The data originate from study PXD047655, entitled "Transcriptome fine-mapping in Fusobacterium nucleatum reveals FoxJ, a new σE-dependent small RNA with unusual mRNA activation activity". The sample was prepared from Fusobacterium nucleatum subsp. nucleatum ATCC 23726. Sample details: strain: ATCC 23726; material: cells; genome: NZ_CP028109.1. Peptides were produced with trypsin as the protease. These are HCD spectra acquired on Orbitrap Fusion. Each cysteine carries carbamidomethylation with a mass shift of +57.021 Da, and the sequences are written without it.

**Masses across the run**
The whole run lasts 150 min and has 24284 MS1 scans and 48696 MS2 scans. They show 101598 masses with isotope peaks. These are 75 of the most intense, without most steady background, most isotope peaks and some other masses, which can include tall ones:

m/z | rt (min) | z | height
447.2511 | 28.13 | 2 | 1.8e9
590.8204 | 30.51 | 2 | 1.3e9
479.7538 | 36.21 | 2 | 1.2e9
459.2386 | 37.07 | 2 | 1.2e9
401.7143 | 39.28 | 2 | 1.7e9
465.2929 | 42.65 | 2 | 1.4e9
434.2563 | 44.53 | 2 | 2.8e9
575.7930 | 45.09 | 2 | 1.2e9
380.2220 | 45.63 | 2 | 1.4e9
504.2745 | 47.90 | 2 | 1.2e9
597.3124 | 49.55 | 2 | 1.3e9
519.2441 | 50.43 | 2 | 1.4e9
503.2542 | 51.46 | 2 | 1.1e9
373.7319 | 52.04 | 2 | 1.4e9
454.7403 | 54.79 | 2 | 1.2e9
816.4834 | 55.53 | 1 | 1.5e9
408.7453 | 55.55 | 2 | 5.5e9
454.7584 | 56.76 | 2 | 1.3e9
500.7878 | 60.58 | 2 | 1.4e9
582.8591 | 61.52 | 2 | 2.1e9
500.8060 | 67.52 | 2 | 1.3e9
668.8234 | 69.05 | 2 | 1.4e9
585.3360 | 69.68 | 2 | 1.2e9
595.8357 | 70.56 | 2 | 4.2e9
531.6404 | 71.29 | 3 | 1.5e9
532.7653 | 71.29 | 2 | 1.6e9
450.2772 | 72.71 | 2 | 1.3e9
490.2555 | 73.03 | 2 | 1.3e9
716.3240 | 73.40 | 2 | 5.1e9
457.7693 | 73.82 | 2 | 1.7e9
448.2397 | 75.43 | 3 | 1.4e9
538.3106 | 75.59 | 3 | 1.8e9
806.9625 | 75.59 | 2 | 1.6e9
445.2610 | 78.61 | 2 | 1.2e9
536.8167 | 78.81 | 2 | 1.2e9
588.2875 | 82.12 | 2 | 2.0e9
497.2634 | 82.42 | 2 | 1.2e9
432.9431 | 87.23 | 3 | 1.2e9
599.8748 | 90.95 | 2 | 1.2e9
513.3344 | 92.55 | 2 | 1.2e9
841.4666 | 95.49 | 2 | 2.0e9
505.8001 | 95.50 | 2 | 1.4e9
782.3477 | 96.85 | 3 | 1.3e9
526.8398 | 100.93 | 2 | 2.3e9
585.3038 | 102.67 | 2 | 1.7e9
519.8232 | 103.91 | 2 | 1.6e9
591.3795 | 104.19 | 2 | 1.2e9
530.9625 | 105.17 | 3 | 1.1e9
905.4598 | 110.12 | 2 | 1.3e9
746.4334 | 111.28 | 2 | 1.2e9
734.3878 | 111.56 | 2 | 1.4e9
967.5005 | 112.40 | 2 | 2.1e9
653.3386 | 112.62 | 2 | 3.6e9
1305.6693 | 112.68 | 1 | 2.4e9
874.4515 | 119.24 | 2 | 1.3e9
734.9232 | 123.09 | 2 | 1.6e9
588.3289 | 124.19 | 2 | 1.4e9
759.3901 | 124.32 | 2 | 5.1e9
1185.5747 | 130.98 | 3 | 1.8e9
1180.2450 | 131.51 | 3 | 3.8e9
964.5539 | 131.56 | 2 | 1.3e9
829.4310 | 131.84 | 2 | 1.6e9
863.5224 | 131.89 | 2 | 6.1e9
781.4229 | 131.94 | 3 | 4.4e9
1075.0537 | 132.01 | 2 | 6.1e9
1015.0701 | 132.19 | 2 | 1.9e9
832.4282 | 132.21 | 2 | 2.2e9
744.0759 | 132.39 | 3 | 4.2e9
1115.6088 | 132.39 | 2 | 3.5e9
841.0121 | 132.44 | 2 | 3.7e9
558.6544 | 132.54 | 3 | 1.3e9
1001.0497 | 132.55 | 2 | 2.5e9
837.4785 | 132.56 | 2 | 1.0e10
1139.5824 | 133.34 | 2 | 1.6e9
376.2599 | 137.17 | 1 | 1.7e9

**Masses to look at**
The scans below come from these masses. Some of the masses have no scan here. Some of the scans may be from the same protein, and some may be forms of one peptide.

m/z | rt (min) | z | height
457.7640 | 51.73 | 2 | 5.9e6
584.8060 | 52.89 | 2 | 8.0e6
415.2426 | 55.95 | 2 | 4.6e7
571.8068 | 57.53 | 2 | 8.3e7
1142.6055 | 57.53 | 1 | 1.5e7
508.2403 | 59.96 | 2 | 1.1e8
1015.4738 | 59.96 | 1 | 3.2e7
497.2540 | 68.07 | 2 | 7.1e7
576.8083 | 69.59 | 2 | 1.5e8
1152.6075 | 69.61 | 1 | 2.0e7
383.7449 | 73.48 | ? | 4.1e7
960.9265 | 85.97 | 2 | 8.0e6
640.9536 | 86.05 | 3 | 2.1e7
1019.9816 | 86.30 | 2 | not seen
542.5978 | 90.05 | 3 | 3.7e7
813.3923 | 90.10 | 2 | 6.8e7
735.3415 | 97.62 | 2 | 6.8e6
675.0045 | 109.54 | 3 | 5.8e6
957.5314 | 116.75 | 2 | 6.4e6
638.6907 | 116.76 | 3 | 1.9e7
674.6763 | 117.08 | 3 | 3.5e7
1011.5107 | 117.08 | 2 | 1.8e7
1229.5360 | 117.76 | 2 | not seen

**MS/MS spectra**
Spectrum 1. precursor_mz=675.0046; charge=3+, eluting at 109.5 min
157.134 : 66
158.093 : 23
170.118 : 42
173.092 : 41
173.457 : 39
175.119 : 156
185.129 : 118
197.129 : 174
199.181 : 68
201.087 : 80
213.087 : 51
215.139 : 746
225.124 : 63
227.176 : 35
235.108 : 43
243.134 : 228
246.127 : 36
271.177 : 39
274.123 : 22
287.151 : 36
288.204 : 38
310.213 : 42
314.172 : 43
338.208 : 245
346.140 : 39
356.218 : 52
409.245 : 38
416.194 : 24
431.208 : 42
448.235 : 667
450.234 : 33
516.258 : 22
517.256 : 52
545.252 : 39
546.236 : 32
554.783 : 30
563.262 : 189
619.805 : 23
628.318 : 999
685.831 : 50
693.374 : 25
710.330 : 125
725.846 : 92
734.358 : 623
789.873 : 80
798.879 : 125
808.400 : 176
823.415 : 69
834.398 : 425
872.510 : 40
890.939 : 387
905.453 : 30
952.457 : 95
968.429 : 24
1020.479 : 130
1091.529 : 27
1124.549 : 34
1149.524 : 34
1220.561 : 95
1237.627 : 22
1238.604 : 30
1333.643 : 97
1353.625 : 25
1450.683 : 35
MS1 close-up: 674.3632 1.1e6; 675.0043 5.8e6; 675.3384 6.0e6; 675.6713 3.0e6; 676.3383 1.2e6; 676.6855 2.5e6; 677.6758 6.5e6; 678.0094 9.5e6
ID: EILAEPDFREIFN(deam)CIR, very strong, 99%
Fragment assignments:
157.134,LA-CO internal
158.093,y1-NH3
173.092,AE-CO internal
175.119,y1
185.129,LA internal
199.181,IL-CO internal
201.087,AE internal
213.087,PD internal
215.139,a2
225.124,b2-H2O
227.176,IL internal
243.134,b2
246.127,CI-CO internal
271.177,y2-NH3
274.123,CI internal
288.204,y2
314.172,LAE internal
338.208,b3-H2O
356.218,b3
409.245,b4-H2O
431.208,y3-NH3
448.235,y3
516.258,PDFR internal
545.252,y4-H2O
546.236,y4-NH3
554.783,y8^2
563.262,y4
619.805,y9-NH3^2
628.318,y9^2
685.831,y10^2
710.330,y5
725.846,y11-NH3^2
734.358,y11^2
789.873,y12-H2O^2
798.879,y12^2
823.415,y6
834.398,y13^2
890.939,y14^2
952.457,y7
1091.529,y8-NH3
1237.627,y9-H2O
1238.604,y9-NH3
1353.625,y10-NH3
1450.683,y11-NH3

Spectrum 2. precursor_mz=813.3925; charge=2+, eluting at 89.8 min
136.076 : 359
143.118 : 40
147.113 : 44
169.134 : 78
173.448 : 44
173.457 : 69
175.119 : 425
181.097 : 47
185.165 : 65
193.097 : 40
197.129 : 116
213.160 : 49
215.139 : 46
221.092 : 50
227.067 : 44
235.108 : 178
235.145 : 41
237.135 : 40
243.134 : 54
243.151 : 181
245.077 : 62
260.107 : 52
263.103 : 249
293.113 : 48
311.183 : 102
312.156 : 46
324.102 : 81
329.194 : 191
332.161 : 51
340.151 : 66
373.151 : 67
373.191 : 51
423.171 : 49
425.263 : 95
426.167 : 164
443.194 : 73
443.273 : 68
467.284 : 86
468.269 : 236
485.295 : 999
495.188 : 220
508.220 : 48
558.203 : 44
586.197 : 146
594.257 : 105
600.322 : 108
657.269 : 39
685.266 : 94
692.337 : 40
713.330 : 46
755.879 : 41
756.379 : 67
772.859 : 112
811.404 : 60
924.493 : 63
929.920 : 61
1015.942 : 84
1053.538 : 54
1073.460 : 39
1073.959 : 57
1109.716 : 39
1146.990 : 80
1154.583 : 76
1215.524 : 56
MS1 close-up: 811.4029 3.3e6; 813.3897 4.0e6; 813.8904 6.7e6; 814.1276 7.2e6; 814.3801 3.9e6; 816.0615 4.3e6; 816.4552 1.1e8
ID: DFYCVILDDPGRR, very strong, 99%
Fragment assignments:
136.076,Y immonium
175.119,y1
185.165,VI-CO internal
213.160,VI internal
235.108,a2
260.107,CV internal
263.103,b2
311.183,PGR internal
324.102,YC internal
373.191,CVI internal
423.171,YCV internal
426.167,b3
467.284,y4-H2O
468.269,y4-NH3
485.295,y4
558.203,a4
586.197,b4
600.322,y5
657.269,a5
685.266,b5
755.879,y12^2
756.379,y12^2+i
811.404,y7-NH3
924.493,y8-NH3

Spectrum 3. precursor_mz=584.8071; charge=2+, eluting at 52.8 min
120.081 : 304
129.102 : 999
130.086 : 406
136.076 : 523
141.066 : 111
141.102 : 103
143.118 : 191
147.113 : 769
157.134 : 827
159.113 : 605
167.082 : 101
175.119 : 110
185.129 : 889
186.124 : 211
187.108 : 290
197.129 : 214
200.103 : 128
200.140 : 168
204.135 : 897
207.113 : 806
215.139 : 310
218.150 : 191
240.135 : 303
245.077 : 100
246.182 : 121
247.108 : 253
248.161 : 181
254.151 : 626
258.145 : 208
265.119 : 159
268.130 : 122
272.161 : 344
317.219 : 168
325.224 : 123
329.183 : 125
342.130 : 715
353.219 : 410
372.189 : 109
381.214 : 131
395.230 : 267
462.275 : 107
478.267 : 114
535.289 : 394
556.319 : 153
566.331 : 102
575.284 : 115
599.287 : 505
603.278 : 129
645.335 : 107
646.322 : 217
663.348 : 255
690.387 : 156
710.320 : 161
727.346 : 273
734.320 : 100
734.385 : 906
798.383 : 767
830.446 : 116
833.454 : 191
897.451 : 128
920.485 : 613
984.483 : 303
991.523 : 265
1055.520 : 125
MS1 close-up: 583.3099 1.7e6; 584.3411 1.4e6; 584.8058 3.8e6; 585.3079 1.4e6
ID: IASVAQGM(ox)FTK, very strong, 99%
Fragment assignments:
120.081,F immonium
129.102,y1-H2O
130.086,y1-NH3
147.113,y1
157.134,a2
185.129,b2
240.135,ASV-H2O internal
248.161,y2
254.151,b3-H2O
258.145,ASV internal
272.161,b3
329.183,ASVA internal
353.219,b4-H2O
395.230,y3
478.267,y4-CH4SO
535.289,y5-CH4SO
599.287,y5
663.348,y6-CH4SO
710.320,y6-NH3
727.346,y6
734.385,y7-CH4SO
798.383,y7
833.454,y8-CH4SO
897.451,y8
920.485,y9-CH4SO
984.483,y9
991.523,y10-CH4SO
1055.520,y10

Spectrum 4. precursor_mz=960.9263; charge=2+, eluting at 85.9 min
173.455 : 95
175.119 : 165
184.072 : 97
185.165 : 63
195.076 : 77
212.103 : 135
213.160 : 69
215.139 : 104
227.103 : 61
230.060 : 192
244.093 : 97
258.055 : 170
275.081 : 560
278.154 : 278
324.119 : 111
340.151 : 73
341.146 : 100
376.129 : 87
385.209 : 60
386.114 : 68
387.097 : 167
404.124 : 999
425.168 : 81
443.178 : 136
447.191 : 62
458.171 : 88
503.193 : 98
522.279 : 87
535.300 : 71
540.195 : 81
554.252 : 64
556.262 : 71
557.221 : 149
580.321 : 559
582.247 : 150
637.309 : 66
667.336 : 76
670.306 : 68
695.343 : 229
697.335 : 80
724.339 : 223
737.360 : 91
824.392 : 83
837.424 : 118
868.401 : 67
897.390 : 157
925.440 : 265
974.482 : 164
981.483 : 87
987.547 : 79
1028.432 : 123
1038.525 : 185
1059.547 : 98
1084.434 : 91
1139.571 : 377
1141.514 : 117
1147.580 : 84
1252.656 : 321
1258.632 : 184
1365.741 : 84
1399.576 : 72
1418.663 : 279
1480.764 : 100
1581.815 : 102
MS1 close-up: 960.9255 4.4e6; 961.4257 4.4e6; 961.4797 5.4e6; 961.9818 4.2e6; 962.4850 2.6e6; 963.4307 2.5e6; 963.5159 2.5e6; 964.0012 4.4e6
ID: CNEVCGGGLHISDMIMK, very strong, 99%
Fragment assignments:
258.055,b2-NH3
275.081,b2
278.154,y2
376.129,a3
386.114,b3-H2O
387.097,b3-NH3
404.124,b3
447.191,ISDM internal
503.193,b4
522.279,y4
637.309,y5
724.339,y6
837.424,y7
974.482,y8
1084.434,b10
1258.632,y12
1399.576,b13
1418.663,y13

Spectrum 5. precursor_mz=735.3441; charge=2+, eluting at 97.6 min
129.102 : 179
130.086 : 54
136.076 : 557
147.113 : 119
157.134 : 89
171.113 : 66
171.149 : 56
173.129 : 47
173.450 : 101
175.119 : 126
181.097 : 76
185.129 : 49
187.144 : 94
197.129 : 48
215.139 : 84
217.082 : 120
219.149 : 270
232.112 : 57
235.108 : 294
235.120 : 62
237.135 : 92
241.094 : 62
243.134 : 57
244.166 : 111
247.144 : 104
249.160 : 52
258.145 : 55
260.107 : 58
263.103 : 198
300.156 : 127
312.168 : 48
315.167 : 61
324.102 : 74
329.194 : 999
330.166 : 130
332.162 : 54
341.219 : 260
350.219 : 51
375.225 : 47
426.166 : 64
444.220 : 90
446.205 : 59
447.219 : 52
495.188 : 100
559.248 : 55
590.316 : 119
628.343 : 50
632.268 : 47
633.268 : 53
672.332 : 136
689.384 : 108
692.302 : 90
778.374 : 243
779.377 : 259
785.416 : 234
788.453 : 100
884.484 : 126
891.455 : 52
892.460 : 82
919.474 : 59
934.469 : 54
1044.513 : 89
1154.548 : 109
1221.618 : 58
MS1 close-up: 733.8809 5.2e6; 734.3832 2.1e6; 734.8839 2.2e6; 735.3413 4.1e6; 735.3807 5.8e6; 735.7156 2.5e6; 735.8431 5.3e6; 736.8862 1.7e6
Against scan 2, this peptide measures about 156.10 Da lighter. Shared peaks include scan 2's b2, b3 and y1. Shifted by that mass: that scan's y4 to 329.194 (y3 here), y5 to 444.220 (y4 here).
ID: DFYCVILDDPGR, very strong, 99%
Fragment assignments:
136.076,Y immonium
175.119,y1
235.108,a2
263.103,b2
312.168,y3-NH3
329.194,y3
426.166,b3
444.220,y4
559.248,y5
672.332,y6
785.416,y7
884.484,y8
1044.513,y9
Looks chimeric with: FVSELLPSFNADK/2 at m/z 733.88, with y1 147.113, b2 247.144, y4 447.219, b6 689.384, y7 778.374, y8 891.455

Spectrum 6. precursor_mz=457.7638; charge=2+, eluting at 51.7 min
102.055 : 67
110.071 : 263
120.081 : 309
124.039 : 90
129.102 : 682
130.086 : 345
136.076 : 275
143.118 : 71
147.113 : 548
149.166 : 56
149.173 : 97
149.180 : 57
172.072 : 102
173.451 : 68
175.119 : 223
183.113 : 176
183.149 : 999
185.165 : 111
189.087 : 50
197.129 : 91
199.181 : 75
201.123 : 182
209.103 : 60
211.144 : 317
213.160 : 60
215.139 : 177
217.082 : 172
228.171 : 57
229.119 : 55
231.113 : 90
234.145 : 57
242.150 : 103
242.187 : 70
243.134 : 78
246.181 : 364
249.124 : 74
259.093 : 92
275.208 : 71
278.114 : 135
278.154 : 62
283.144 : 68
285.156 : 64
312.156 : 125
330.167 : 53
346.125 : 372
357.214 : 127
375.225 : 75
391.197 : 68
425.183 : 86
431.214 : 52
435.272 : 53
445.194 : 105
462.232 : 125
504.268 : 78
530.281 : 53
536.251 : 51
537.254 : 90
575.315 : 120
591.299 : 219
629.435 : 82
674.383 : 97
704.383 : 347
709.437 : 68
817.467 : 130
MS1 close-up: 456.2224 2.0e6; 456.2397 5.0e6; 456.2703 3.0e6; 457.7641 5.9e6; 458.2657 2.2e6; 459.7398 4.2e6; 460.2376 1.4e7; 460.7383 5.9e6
ID: PIISEEVK, very strong, 99%
Fragment assignments:
102.055,E immonium
129.102,y1-H2O
130.086,y1-NH3
147.113,y1
183.149,a2
211.144,b2
228.171,y2-H2O
246.181,y2
312.156,ISE-H2O internal
330.167,ISE internal
346.125,SEE internal
357.214,y3-H2O
375.225,y3
445.194,SEEV internal
504.268,y4
591.299,y5
704.383,y6
817.467,y7

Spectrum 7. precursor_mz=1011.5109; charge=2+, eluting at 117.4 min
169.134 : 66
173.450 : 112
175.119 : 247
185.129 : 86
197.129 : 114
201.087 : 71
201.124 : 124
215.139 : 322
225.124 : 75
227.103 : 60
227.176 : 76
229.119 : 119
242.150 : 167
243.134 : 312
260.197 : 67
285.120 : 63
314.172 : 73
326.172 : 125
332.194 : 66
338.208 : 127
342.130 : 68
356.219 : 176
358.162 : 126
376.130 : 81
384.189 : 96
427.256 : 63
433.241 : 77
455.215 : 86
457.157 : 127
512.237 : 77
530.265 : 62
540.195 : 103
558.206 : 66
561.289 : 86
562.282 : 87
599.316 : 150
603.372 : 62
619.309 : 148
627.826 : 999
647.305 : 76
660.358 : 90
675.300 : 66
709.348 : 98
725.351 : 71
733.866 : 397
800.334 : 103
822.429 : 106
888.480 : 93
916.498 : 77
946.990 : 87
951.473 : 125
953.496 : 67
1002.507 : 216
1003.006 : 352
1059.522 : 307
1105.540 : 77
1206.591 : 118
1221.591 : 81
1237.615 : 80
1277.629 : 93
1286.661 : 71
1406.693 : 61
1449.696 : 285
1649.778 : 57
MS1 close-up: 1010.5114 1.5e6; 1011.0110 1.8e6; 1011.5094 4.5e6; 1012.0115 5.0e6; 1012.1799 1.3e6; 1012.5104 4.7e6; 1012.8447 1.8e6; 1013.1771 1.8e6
Against scan 1, the neutral mass is about 0.98 Da lighter. The peaks in common include scan 1's b2, b3 and y1. Shifted by that mass, divided by the ion's charge: scan 1's y4 to 562.282, y5 to 709.348, y6 to 822.429, y7 to 951.473, y9^2 to 627.826.
ID: EILAEPDFREIFNCIR, very strong, 99%
Fragment assignments:
175.119,y1
185.129,LA internal
201.087,AE internal
215.139,a2
225.124,b2-H2O
227.103,EP internal
227.176,IL internal
243.134,b2
314.172,LAE internal
338.208,b3-H2O
342.130,EPD internal
356.219,b3
427.256,b4
562.282,y4
619.309,y9-NH3^2
627.826,y9^2
709.348,y5
725.351,y11-NH3^2
733.866,y11^2
822.429,y6
946.990,y15^2
951.473,y7
1002.507,precursor-H2O^2
1003.006,precursor-NH3^2
1237.615,y9-NH3
1449.696,y11-NH3
1649.778,y13-NH3

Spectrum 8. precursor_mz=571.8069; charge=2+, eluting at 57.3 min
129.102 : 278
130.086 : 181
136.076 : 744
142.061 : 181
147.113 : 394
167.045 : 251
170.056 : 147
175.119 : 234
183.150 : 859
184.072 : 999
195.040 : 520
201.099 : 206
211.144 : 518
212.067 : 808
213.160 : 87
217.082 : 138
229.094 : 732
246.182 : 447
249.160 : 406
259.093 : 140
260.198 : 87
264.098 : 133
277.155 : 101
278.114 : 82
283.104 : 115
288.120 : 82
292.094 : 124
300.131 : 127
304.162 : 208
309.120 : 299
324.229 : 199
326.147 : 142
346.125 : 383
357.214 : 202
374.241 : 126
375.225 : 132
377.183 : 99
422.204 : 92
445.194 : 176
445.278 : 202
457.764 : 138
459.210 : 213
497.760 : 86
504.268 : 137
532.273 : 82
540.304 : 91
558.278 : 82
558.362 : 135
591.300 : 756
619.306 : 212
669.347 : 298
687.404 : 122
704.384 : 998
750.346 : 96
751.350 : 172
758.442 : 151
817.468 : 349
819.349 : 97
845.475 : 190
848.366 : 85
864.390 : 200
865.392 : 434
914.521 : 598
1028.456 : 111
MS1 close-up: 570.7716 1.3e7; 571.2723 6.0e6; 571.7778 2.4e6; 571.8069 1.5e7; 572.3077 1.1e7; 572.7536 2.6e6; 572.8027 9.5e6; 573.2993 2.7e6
Relative to scan 6, the neutral mass is about 228.09 Da heavier. The peaks in common include that scan's y1, y2, y3, y4, y5, y6 and y7.
ID: NNPIISEEVK, very strong, 99%
Fragment assignments:
129.102,y1-H2O
130.086,y1-NH3
147.113,y1
201.099,a2
212.067,b2-NH3
229.094,b2
246.182,y2
309.120,b3-NH3
324.229,PII internal
326.147,b3
346.125,SEE internal
357.214,y3-H2O
375.225,y3
422.204,b4-NH3
445.194,SEEV internal
457.764,y8^2
459.210,ISEE internal
504.268,y4
540.304,PIISE internal
591.300,y5
669.347,PIISEE internal
704.384,y6
817.468,y7
914.521,y8
Looks chimeric with: NNASAEIANLK/2 at m/z 572.80, with y2 260.198, b3 300.131, y3 374.241, y4 445.278, y5 558.362, y6 687.404, y7 758.442, y8 845.475

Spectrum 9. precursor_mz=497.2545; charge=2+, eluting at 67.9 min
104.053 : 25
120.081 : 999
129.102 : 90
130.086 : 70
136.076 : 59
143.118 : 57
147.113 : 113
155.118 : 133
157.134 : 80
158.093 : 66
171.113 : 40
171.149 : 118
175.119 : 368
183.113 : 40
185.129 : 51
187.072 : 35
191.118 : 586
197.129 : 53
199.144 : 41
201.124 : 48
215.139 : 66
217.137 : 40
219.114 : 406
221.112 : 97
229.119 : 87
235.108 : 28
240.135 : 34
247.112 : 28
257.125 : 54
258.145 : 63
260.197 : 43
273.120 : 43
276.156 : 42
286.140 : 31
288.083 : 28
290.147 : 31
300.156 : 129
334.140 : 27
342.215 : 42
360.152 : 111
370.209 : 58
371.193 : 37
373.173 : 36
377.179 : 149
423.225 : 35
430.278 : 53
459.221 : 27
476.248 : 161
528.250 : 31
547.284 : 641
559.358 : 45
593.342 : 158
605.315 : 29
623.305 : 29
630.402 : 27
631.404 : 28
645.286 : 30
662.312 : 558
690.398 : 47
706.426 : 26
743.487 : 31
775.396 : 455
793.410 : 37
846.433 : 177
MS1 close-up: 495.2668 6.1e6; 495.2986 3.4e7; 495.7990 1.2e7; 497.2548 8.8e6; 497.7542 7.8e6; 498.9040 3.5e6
ID: FALDAVSDR, very strong, 99%
Fragment assignments:
120.081,F immonium
143.118,AV-CO internal
157.134,AL-CO internal
158.093,y1-NH3
171.113,AV internal
175.119,y1
185.129,AL internal
187.072,DA internal
191.118,a2
201.124,LD-CO internal
219.114,b2
229.119,LD internal
240.135,AVS-H2O internal
258.145,AVS internal
273.120,y2-NH3
286.140,DAV internal
290.147,y2
300.156,ALD internal
360.152,y3-NH3
371.193,ALDA internal
373.173,DAVS internal
377.179,y3
459.221,y4-NH3
476.248,y4
547.284,y5
645.286,y6-NH3
662.312,y6
775.396,y7
846.433,y8

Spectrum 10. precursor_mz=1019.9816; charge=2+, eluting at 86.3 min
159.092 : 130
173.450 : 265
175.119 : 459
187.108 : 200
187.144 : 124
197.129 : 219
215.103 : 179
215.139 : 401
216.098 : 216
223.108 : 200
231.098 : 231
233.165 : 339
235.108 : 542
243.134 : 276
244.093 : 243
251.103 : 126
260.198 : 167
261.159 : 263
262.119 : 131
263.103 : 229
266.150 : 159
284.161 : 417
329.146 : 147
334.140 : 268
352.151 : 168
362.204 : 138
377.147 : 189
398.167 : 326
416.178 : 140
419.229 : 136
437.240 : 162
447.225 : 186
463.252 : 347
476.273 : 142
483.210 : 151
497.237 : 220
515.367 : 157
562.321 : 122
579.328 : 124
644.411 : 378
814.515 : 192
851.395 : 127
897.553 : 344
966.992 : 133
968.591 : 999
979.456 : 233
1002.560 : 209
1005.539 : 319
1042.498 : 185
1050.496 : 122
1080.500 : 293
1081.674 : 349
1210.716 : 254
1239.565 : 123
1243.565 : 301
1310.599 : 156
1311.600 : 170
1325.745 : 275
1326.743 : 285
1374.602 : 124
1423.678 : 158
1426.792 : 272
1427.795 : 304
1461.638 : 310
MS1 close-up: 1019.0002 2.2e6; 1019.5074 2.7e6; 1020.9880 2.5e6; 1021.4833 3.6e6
ID: ITSYISMYTGACEVTTNK, very strong, 99%
Fragment assignments:
187.144,a2
197.129,b2-H2O
215.139,b2
261.159,y2
284.161,b3-H2O
334.140,TSY-H2O internal
352.151,TSY internal
362.204,y3
447.225,b4-H2O
463.252,y4
562.321,y5
851.395,y7
979.456,y9
1042.498,b9-H2O
1080.500,y10
1243.565,y11
1374.602,y12
1461.638,y13
Looks chimeric with: DVNSVVLATSTTEEDSELK/2 at m/z 1019.00, with b2 215.103, y2 260.198, b3 329.146, b4 416.178, y4 476.273, y11 1239.565, y12 1310.599, y13 1423.678

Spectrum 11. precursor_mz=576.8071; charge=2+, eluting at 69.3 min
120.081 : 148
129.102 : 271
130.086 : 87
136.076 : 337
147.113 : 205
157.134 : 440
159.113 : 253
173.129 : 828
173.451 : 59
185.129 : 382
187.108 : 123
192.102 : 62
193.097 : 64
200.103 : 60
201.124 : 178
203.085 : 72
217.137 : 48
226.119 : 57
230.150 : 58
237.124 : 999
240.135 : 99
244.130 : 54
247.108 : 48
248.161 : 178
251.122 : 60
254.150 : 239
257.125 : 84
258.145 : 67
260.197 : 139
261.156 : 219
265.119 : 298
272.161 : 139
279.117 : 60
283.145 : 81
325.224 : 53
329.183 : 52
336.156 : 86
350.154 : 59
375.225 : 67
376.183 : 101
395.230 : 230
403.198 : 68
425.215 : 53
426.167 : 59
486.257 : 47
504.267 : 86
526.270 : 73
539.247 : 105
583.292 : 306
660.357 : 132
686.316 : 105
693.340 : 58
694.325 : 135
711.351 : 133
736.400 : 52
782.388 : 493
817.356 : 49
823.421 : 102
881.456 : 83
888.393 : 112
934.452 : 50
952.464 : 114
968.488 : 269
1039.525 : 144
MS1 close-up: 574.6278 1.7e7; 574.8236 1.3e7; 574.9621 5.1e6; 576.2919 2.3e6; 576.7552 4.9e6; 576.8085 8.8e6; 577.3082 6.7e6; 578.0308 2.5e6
Against scan 3, this peptide measures about 16.00 Da lighter. Shared peaks include scan 3's b2, b3, y1, y2 and y3. Moved by the same mass: that scan's y5 to 583.292, y6 to 711.351, y7 to 782.388, y8 to 881.456, y9 to 968.488.
ID: IASVAQGMFTK, very strong, 99%
Fragment assignments:
120.081,F immonium
129.102,y1-H2O
130.086,y1-NH3
147.113,y1
157.134,a2
185.129,b2
230.150,y2-H2O
240.135,ASV-H2O internal
248.161,y2
254.150,b3-H2O
257.125,AQG internal
258.145,ASV internal
272.161,b3
283.145,y5-H2O^2
329.183,ASVA internal
395.230,y3
526.270,y4
583.292,y5
693.340,y6-H2O
694.325,y6-NH3
711.351,y6
782.388,y7
881.456,y8
968.488,y9
1039.525,y10
Looks chimeric with: TYAMFYDNK/2 at m/z 576.76, with y2 261.156, b2 265.119, b3 336.156, y3 376.183, y4 539.247, y5 686.316, y6 817.356, y7 888.393

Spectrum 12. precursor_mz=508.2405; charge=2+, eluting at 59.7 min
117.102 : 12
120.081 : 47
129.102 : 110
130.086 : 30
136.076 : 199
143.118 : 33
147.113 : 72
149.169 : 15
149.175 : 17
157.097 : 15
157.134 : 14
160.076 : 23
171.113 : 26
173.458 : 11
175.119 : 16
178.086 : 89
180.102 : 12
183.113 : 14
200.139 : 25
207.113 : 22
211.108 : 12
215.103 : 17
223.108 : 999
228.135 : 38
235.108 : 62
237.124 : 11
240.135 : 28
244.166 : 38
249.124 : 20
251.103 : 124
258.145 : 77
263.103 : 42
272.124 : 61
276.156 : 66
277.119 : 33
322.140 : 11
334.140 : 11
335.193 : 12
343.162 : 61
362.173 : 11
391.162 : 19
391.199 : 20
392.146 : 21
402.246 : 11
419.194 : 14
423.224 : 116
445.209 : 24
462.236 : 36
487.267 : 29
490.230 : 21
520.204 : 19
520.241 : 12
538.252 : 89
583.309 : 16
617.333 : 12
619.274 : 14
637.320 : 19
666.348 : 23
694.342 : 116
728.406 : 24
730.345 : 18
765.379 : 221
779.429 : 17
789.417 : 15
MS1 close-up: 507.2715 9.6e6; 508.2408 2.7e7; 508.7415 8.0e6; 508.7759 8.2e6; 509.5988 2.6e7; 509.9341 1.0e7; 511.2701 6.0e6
ID: SYAGVDFEK, very strong, 99%
Fragment assignments:
120.081,F immonium
129.102,y1-H2O
130.086,y1-NH3
136.076,Y immonium
147.113,y1
157.097,GV internal
207.113,YA-CO internal
215.103,VD internal
223.108,a2
228.135,AGV internal
235.108,YA internal
249.124,FE-CO internal
251.103,b2
258.145,y2-H2O
263.103,DF internal
272.124,GVD internal
276.156,y2
277.119,FE internal
322.140,b3
343.162,AGVD internal
362.173,VDF internal
391.199,YAGV internal
392.146,DFE internal
419.194,GVDF internal
423.224,y3
520.241,y4-H2O
538.252,y4
637.320,y5
694.342,y6
765.379,y7

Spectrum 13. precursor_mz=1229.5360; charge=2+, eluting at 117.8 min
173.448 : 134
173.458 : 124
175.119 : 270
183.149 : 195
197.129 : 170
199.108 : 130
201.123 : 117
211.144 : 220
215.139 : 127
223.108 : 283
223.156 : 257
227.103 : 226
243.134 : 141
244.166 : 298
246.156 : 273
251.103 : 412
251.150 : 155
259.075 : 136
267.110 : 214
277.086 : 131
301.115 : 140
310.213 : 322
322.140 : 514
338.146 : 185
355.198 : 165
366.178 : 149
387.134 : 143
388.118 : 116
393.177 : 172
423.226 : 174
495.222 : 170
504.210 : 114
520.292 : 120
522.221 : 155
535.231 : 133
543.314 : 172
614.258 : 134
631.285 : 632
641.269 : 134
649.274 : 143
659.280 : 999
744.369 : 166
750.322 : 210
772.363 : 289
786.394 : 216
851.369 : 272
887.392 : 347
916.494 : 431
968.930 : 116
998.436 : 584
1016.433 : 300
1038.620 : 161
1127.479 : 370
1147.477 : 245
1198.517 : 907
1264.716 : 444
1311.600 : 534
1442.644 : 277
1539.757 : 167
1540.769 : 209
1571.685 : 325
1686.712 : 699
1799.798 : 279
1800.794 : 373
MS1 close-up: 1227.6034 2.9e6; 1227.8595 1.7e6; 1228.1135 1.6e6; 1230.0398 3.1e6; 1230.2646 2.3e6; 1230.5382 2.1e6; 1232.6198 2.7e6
ID: SYAAEHIDEMIAEFTTNCEAR, weak, 50% or SYAAEHLDEMIAEFTTNCEAR, weak, 50%
Fragment assignments (best match):
175.119,y1
223.108,a2
223.156,HI-CO internal
246.156,y2
251.103,b2
251.150,HI internal
267.110,EH internal
322.140,b3
338.146,AEH internal
366.178,HID internal
393.177,b4
495.222,EHID internal
504.210,b5-H2O
522.221,b5
535.231,y4
631.285,a6
641.269,b6-H2O
649.274,y5
659.280,b6
744.369,a7
750.322,y6
772.363,b7
851.369,y7
887.392,b8
968.930,y16^2
998.436,y8
1016.433,b9
1127.479,y9
1147.477,b10
1198.517,y10
1311.600,y11
1442.644,y12
1571.685,y13
1686.712,y14
1799.798,y15
1800.794,y15+i

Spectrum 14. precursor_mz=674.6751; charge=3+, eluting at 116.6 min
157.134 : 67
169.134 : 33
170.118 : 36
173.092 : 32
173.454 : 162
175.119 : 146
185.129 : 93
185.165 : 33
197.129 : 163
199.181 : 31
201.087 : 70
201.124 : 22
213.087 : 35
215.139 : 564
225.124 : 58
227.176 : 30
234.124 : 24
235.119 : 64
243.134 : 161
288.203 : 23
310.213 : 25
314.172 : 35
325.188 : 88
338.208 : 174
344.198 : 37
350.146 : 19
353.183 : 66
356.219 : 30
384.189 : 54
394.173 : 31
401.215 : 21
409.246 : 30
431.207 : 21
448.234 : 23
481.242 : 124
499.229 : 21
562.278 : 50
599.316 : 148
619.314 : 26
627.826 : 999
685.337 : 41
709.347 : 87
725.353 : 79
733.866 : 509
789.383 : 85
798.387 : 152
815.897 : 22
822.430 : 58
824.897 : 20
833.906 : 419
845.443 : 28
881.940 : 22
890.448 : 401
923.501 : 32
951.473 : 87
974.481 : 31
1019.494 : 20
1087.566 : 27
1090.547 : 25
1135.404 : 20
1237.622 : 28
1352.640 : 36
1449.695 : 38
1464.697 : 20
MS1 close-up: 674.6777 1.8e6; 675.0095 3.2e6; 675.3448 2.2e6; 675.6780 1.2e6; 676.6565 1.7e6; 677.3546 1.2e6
Same neutral mass as scan 7, in a different charge state. The peaks in common include scan 7's b3, y1, y4, y5, y6, y7, y9^2 and y11^2.
ID: EILAEPDFREIFNCIR, very strong, 99%
Fragment assignments:
157.134,LA-CO internal
173.092,AE-CO internal
175.119,y1
185.129,LA internal
199.181,IL-CO internal
201.087,AE internal
213.087,PD internal
215.139,a2
225.124,b2-H2O
227.176,IL internal
243.134,b2
288.203,y2
314.172,LAE internal
338.208,b3-H2O
356.219,b3
409.246,b4-H2O
431.207,y3-NH3
448.234,y3
562.278,y4
619.314,y9-NH3^2
627.826,y9^2
685.337,y10^2
709.347,y5
725.353,y11-NH3^2
733.866,y11^2
789.383,y12-H2O^2
798.387,y12^2
822.430,y6
824.897,y13-H2O^2
833.906,y13^2
881.940,y14-NH3^2
890.448,y14^2
951.473,y7
1090.547,y8-NH3
1237.622,y9-NH3
1352.640,y10-NH3
1449.695,y11-NH3

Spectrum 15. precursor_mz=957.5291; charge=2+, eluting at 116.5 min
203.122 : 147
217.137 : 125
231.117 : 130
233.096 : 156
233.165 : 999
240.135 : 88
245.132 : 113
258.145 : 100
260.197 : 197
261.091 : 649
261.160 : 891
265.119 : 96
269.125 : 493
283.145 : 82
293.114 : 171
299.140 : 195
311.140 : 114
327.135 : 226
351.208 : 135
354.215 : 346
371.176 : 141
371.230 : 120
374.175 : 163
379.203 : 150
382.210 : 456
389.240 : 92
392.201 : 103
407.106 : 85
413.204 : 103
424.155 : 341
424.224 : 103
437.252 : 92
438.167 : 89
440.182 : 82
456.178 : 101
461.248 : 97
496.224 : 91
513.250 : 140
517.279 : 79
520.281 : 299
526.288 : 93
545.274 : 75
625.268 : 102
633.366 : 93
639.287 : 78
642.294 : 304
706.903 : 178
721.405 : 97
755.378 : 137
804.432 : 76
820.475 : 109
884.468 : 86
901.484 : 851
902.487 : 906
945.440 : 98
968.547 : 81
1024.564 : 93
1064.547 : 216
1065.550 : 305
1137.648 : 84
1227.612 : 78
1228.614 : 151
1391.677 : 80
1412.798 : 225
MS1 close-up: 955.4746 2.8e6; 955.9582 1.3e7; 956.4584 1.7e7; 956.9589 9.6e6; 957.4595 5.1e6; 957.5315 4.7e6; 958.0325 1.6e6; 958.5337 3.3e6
ID: MVGTLPPIHLYVFGIEK, strong, 90%
Fragment assignments:
203.122,a2
231.117,b2
258.145,y2-H2O
371.176,b4-H2O
371.230,y3-H2O
389.240,y3
706.903,y12^2
968.547,y8
1412.798,y12
Looks chimeric with: FLMEYYYPGNIMELK/2 at m/z 955.96, with y2 260.197, b2 261.160, b3 392.201, y4 520.281, y5 633.366, y7 804.432, y8 901.484, y9 1064.547, y10 1227.612

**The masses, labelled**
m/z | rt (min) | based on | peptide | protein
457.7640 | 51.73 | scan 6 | PIISEEVK | Putative iron-sulfur cluster-binding protein (D5REL8)
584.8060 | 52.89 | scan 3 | IASVAQGM(ox)FTK | Putative iron-sulfur cluster-binding protein (D5REL8)
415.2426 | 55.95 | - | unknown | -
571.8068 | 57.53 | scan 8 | NNPIISEEVK | Putative iron-sulfur cluster-binding protein (D5REL8)
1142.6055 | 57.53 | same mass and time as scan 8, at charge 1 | NNPIISEEVK | Putative iron-sulfur cluster-binding protein (D5REL8)
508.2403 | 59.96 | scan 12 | SYAGVDFEK | Putative iron-sulfur cluster-binding protein (D5REL8)
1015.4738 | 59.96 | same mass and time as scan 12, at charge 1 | SYAGVDFEK | Putative iron-sulfur cluster-binding protein (D5REL8)
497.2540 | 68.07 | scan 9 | FALDAVSDR | Putative iron-sulfur cluster-binding protein (D5REL8)
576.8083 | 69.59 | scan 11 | IASVAQGMFTK | Putative iron-sulfur cluster-binding protein (D5REL8)
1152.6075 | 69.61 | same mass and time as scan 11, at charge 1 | IASVAQGMFTK | Putative iron-sulfur cluster-binding protein (D5REL8)
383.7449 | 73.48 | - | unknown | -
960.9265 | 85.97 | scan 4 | CNEVCGGGLHISDMIMK | Putative iron-sulfur cluster-binding protein (D5REL8)
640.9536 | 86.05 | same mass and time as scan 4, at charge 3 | CNEVCGGGLHISDMIMK | Putative iron-sulfur cluster-binding protein (D5REL8)
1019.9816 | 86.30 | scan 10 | ITSYISMYTGACEVTTNK | Putative iron-sulfur cluster-binding protein (D5REL8)
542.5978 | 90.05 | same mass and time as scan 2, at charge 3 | DFYCVILDDPGRR | Putative iron-sulfur cluster-binding protein (D5REL8)
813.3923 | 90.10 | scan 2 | DFYCVILDDPGRR | Putative iron-sulfur cluster-binding protein (D5REL8)
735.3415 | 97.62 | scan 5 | DFYCVILDDPGR | Putative iron-sulfur cluster-binding protein (D5REL8)
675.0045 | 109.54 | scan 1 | EILAEPDFREIFN(deam)CIR | Putative iron-sulfur cluster-binding protein (D5REL8)
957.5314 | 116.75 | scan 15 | MVGTLPPIHLYVFGIEK | Putative iron-sulfur cluster-binding protein (D5REL8)
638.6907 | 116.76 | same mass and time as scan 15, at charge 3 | MVGTLPPIHLYVFGIEK | Putative iron-sulfur cluster-binding protein (D5REL8)
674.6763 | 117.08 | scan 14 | EILAEPDFREIFNCIR | Putative iron-sulfur cluster-binding protein (D5REL8)
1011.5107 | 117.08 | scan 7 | EILAEPDFREIFNCIR | Putative iron-sulfur cluster-binding protein (D5REL8)
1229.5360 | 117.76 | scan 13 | SYAAEHIDEMIAEFTTNCEAR (I or L uncertain) | Putative iron-sulfur cluster-binding protein (D5REL8)

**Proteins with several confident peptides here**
- Scans 1, 2, 3, 4, 5, 6, 7, 8, 9, 10, 11, 12, 13, 14 and 15: 12 peptides of Putative iron-sulfur cluster-binding protein (HMPREF0397_1653, D5REL8). These scans cover residues 37-45, 55-75, 172-181, 222-238, 262-279, 288-316, 371-387, 403-411 and 420-430 of its 719 residues.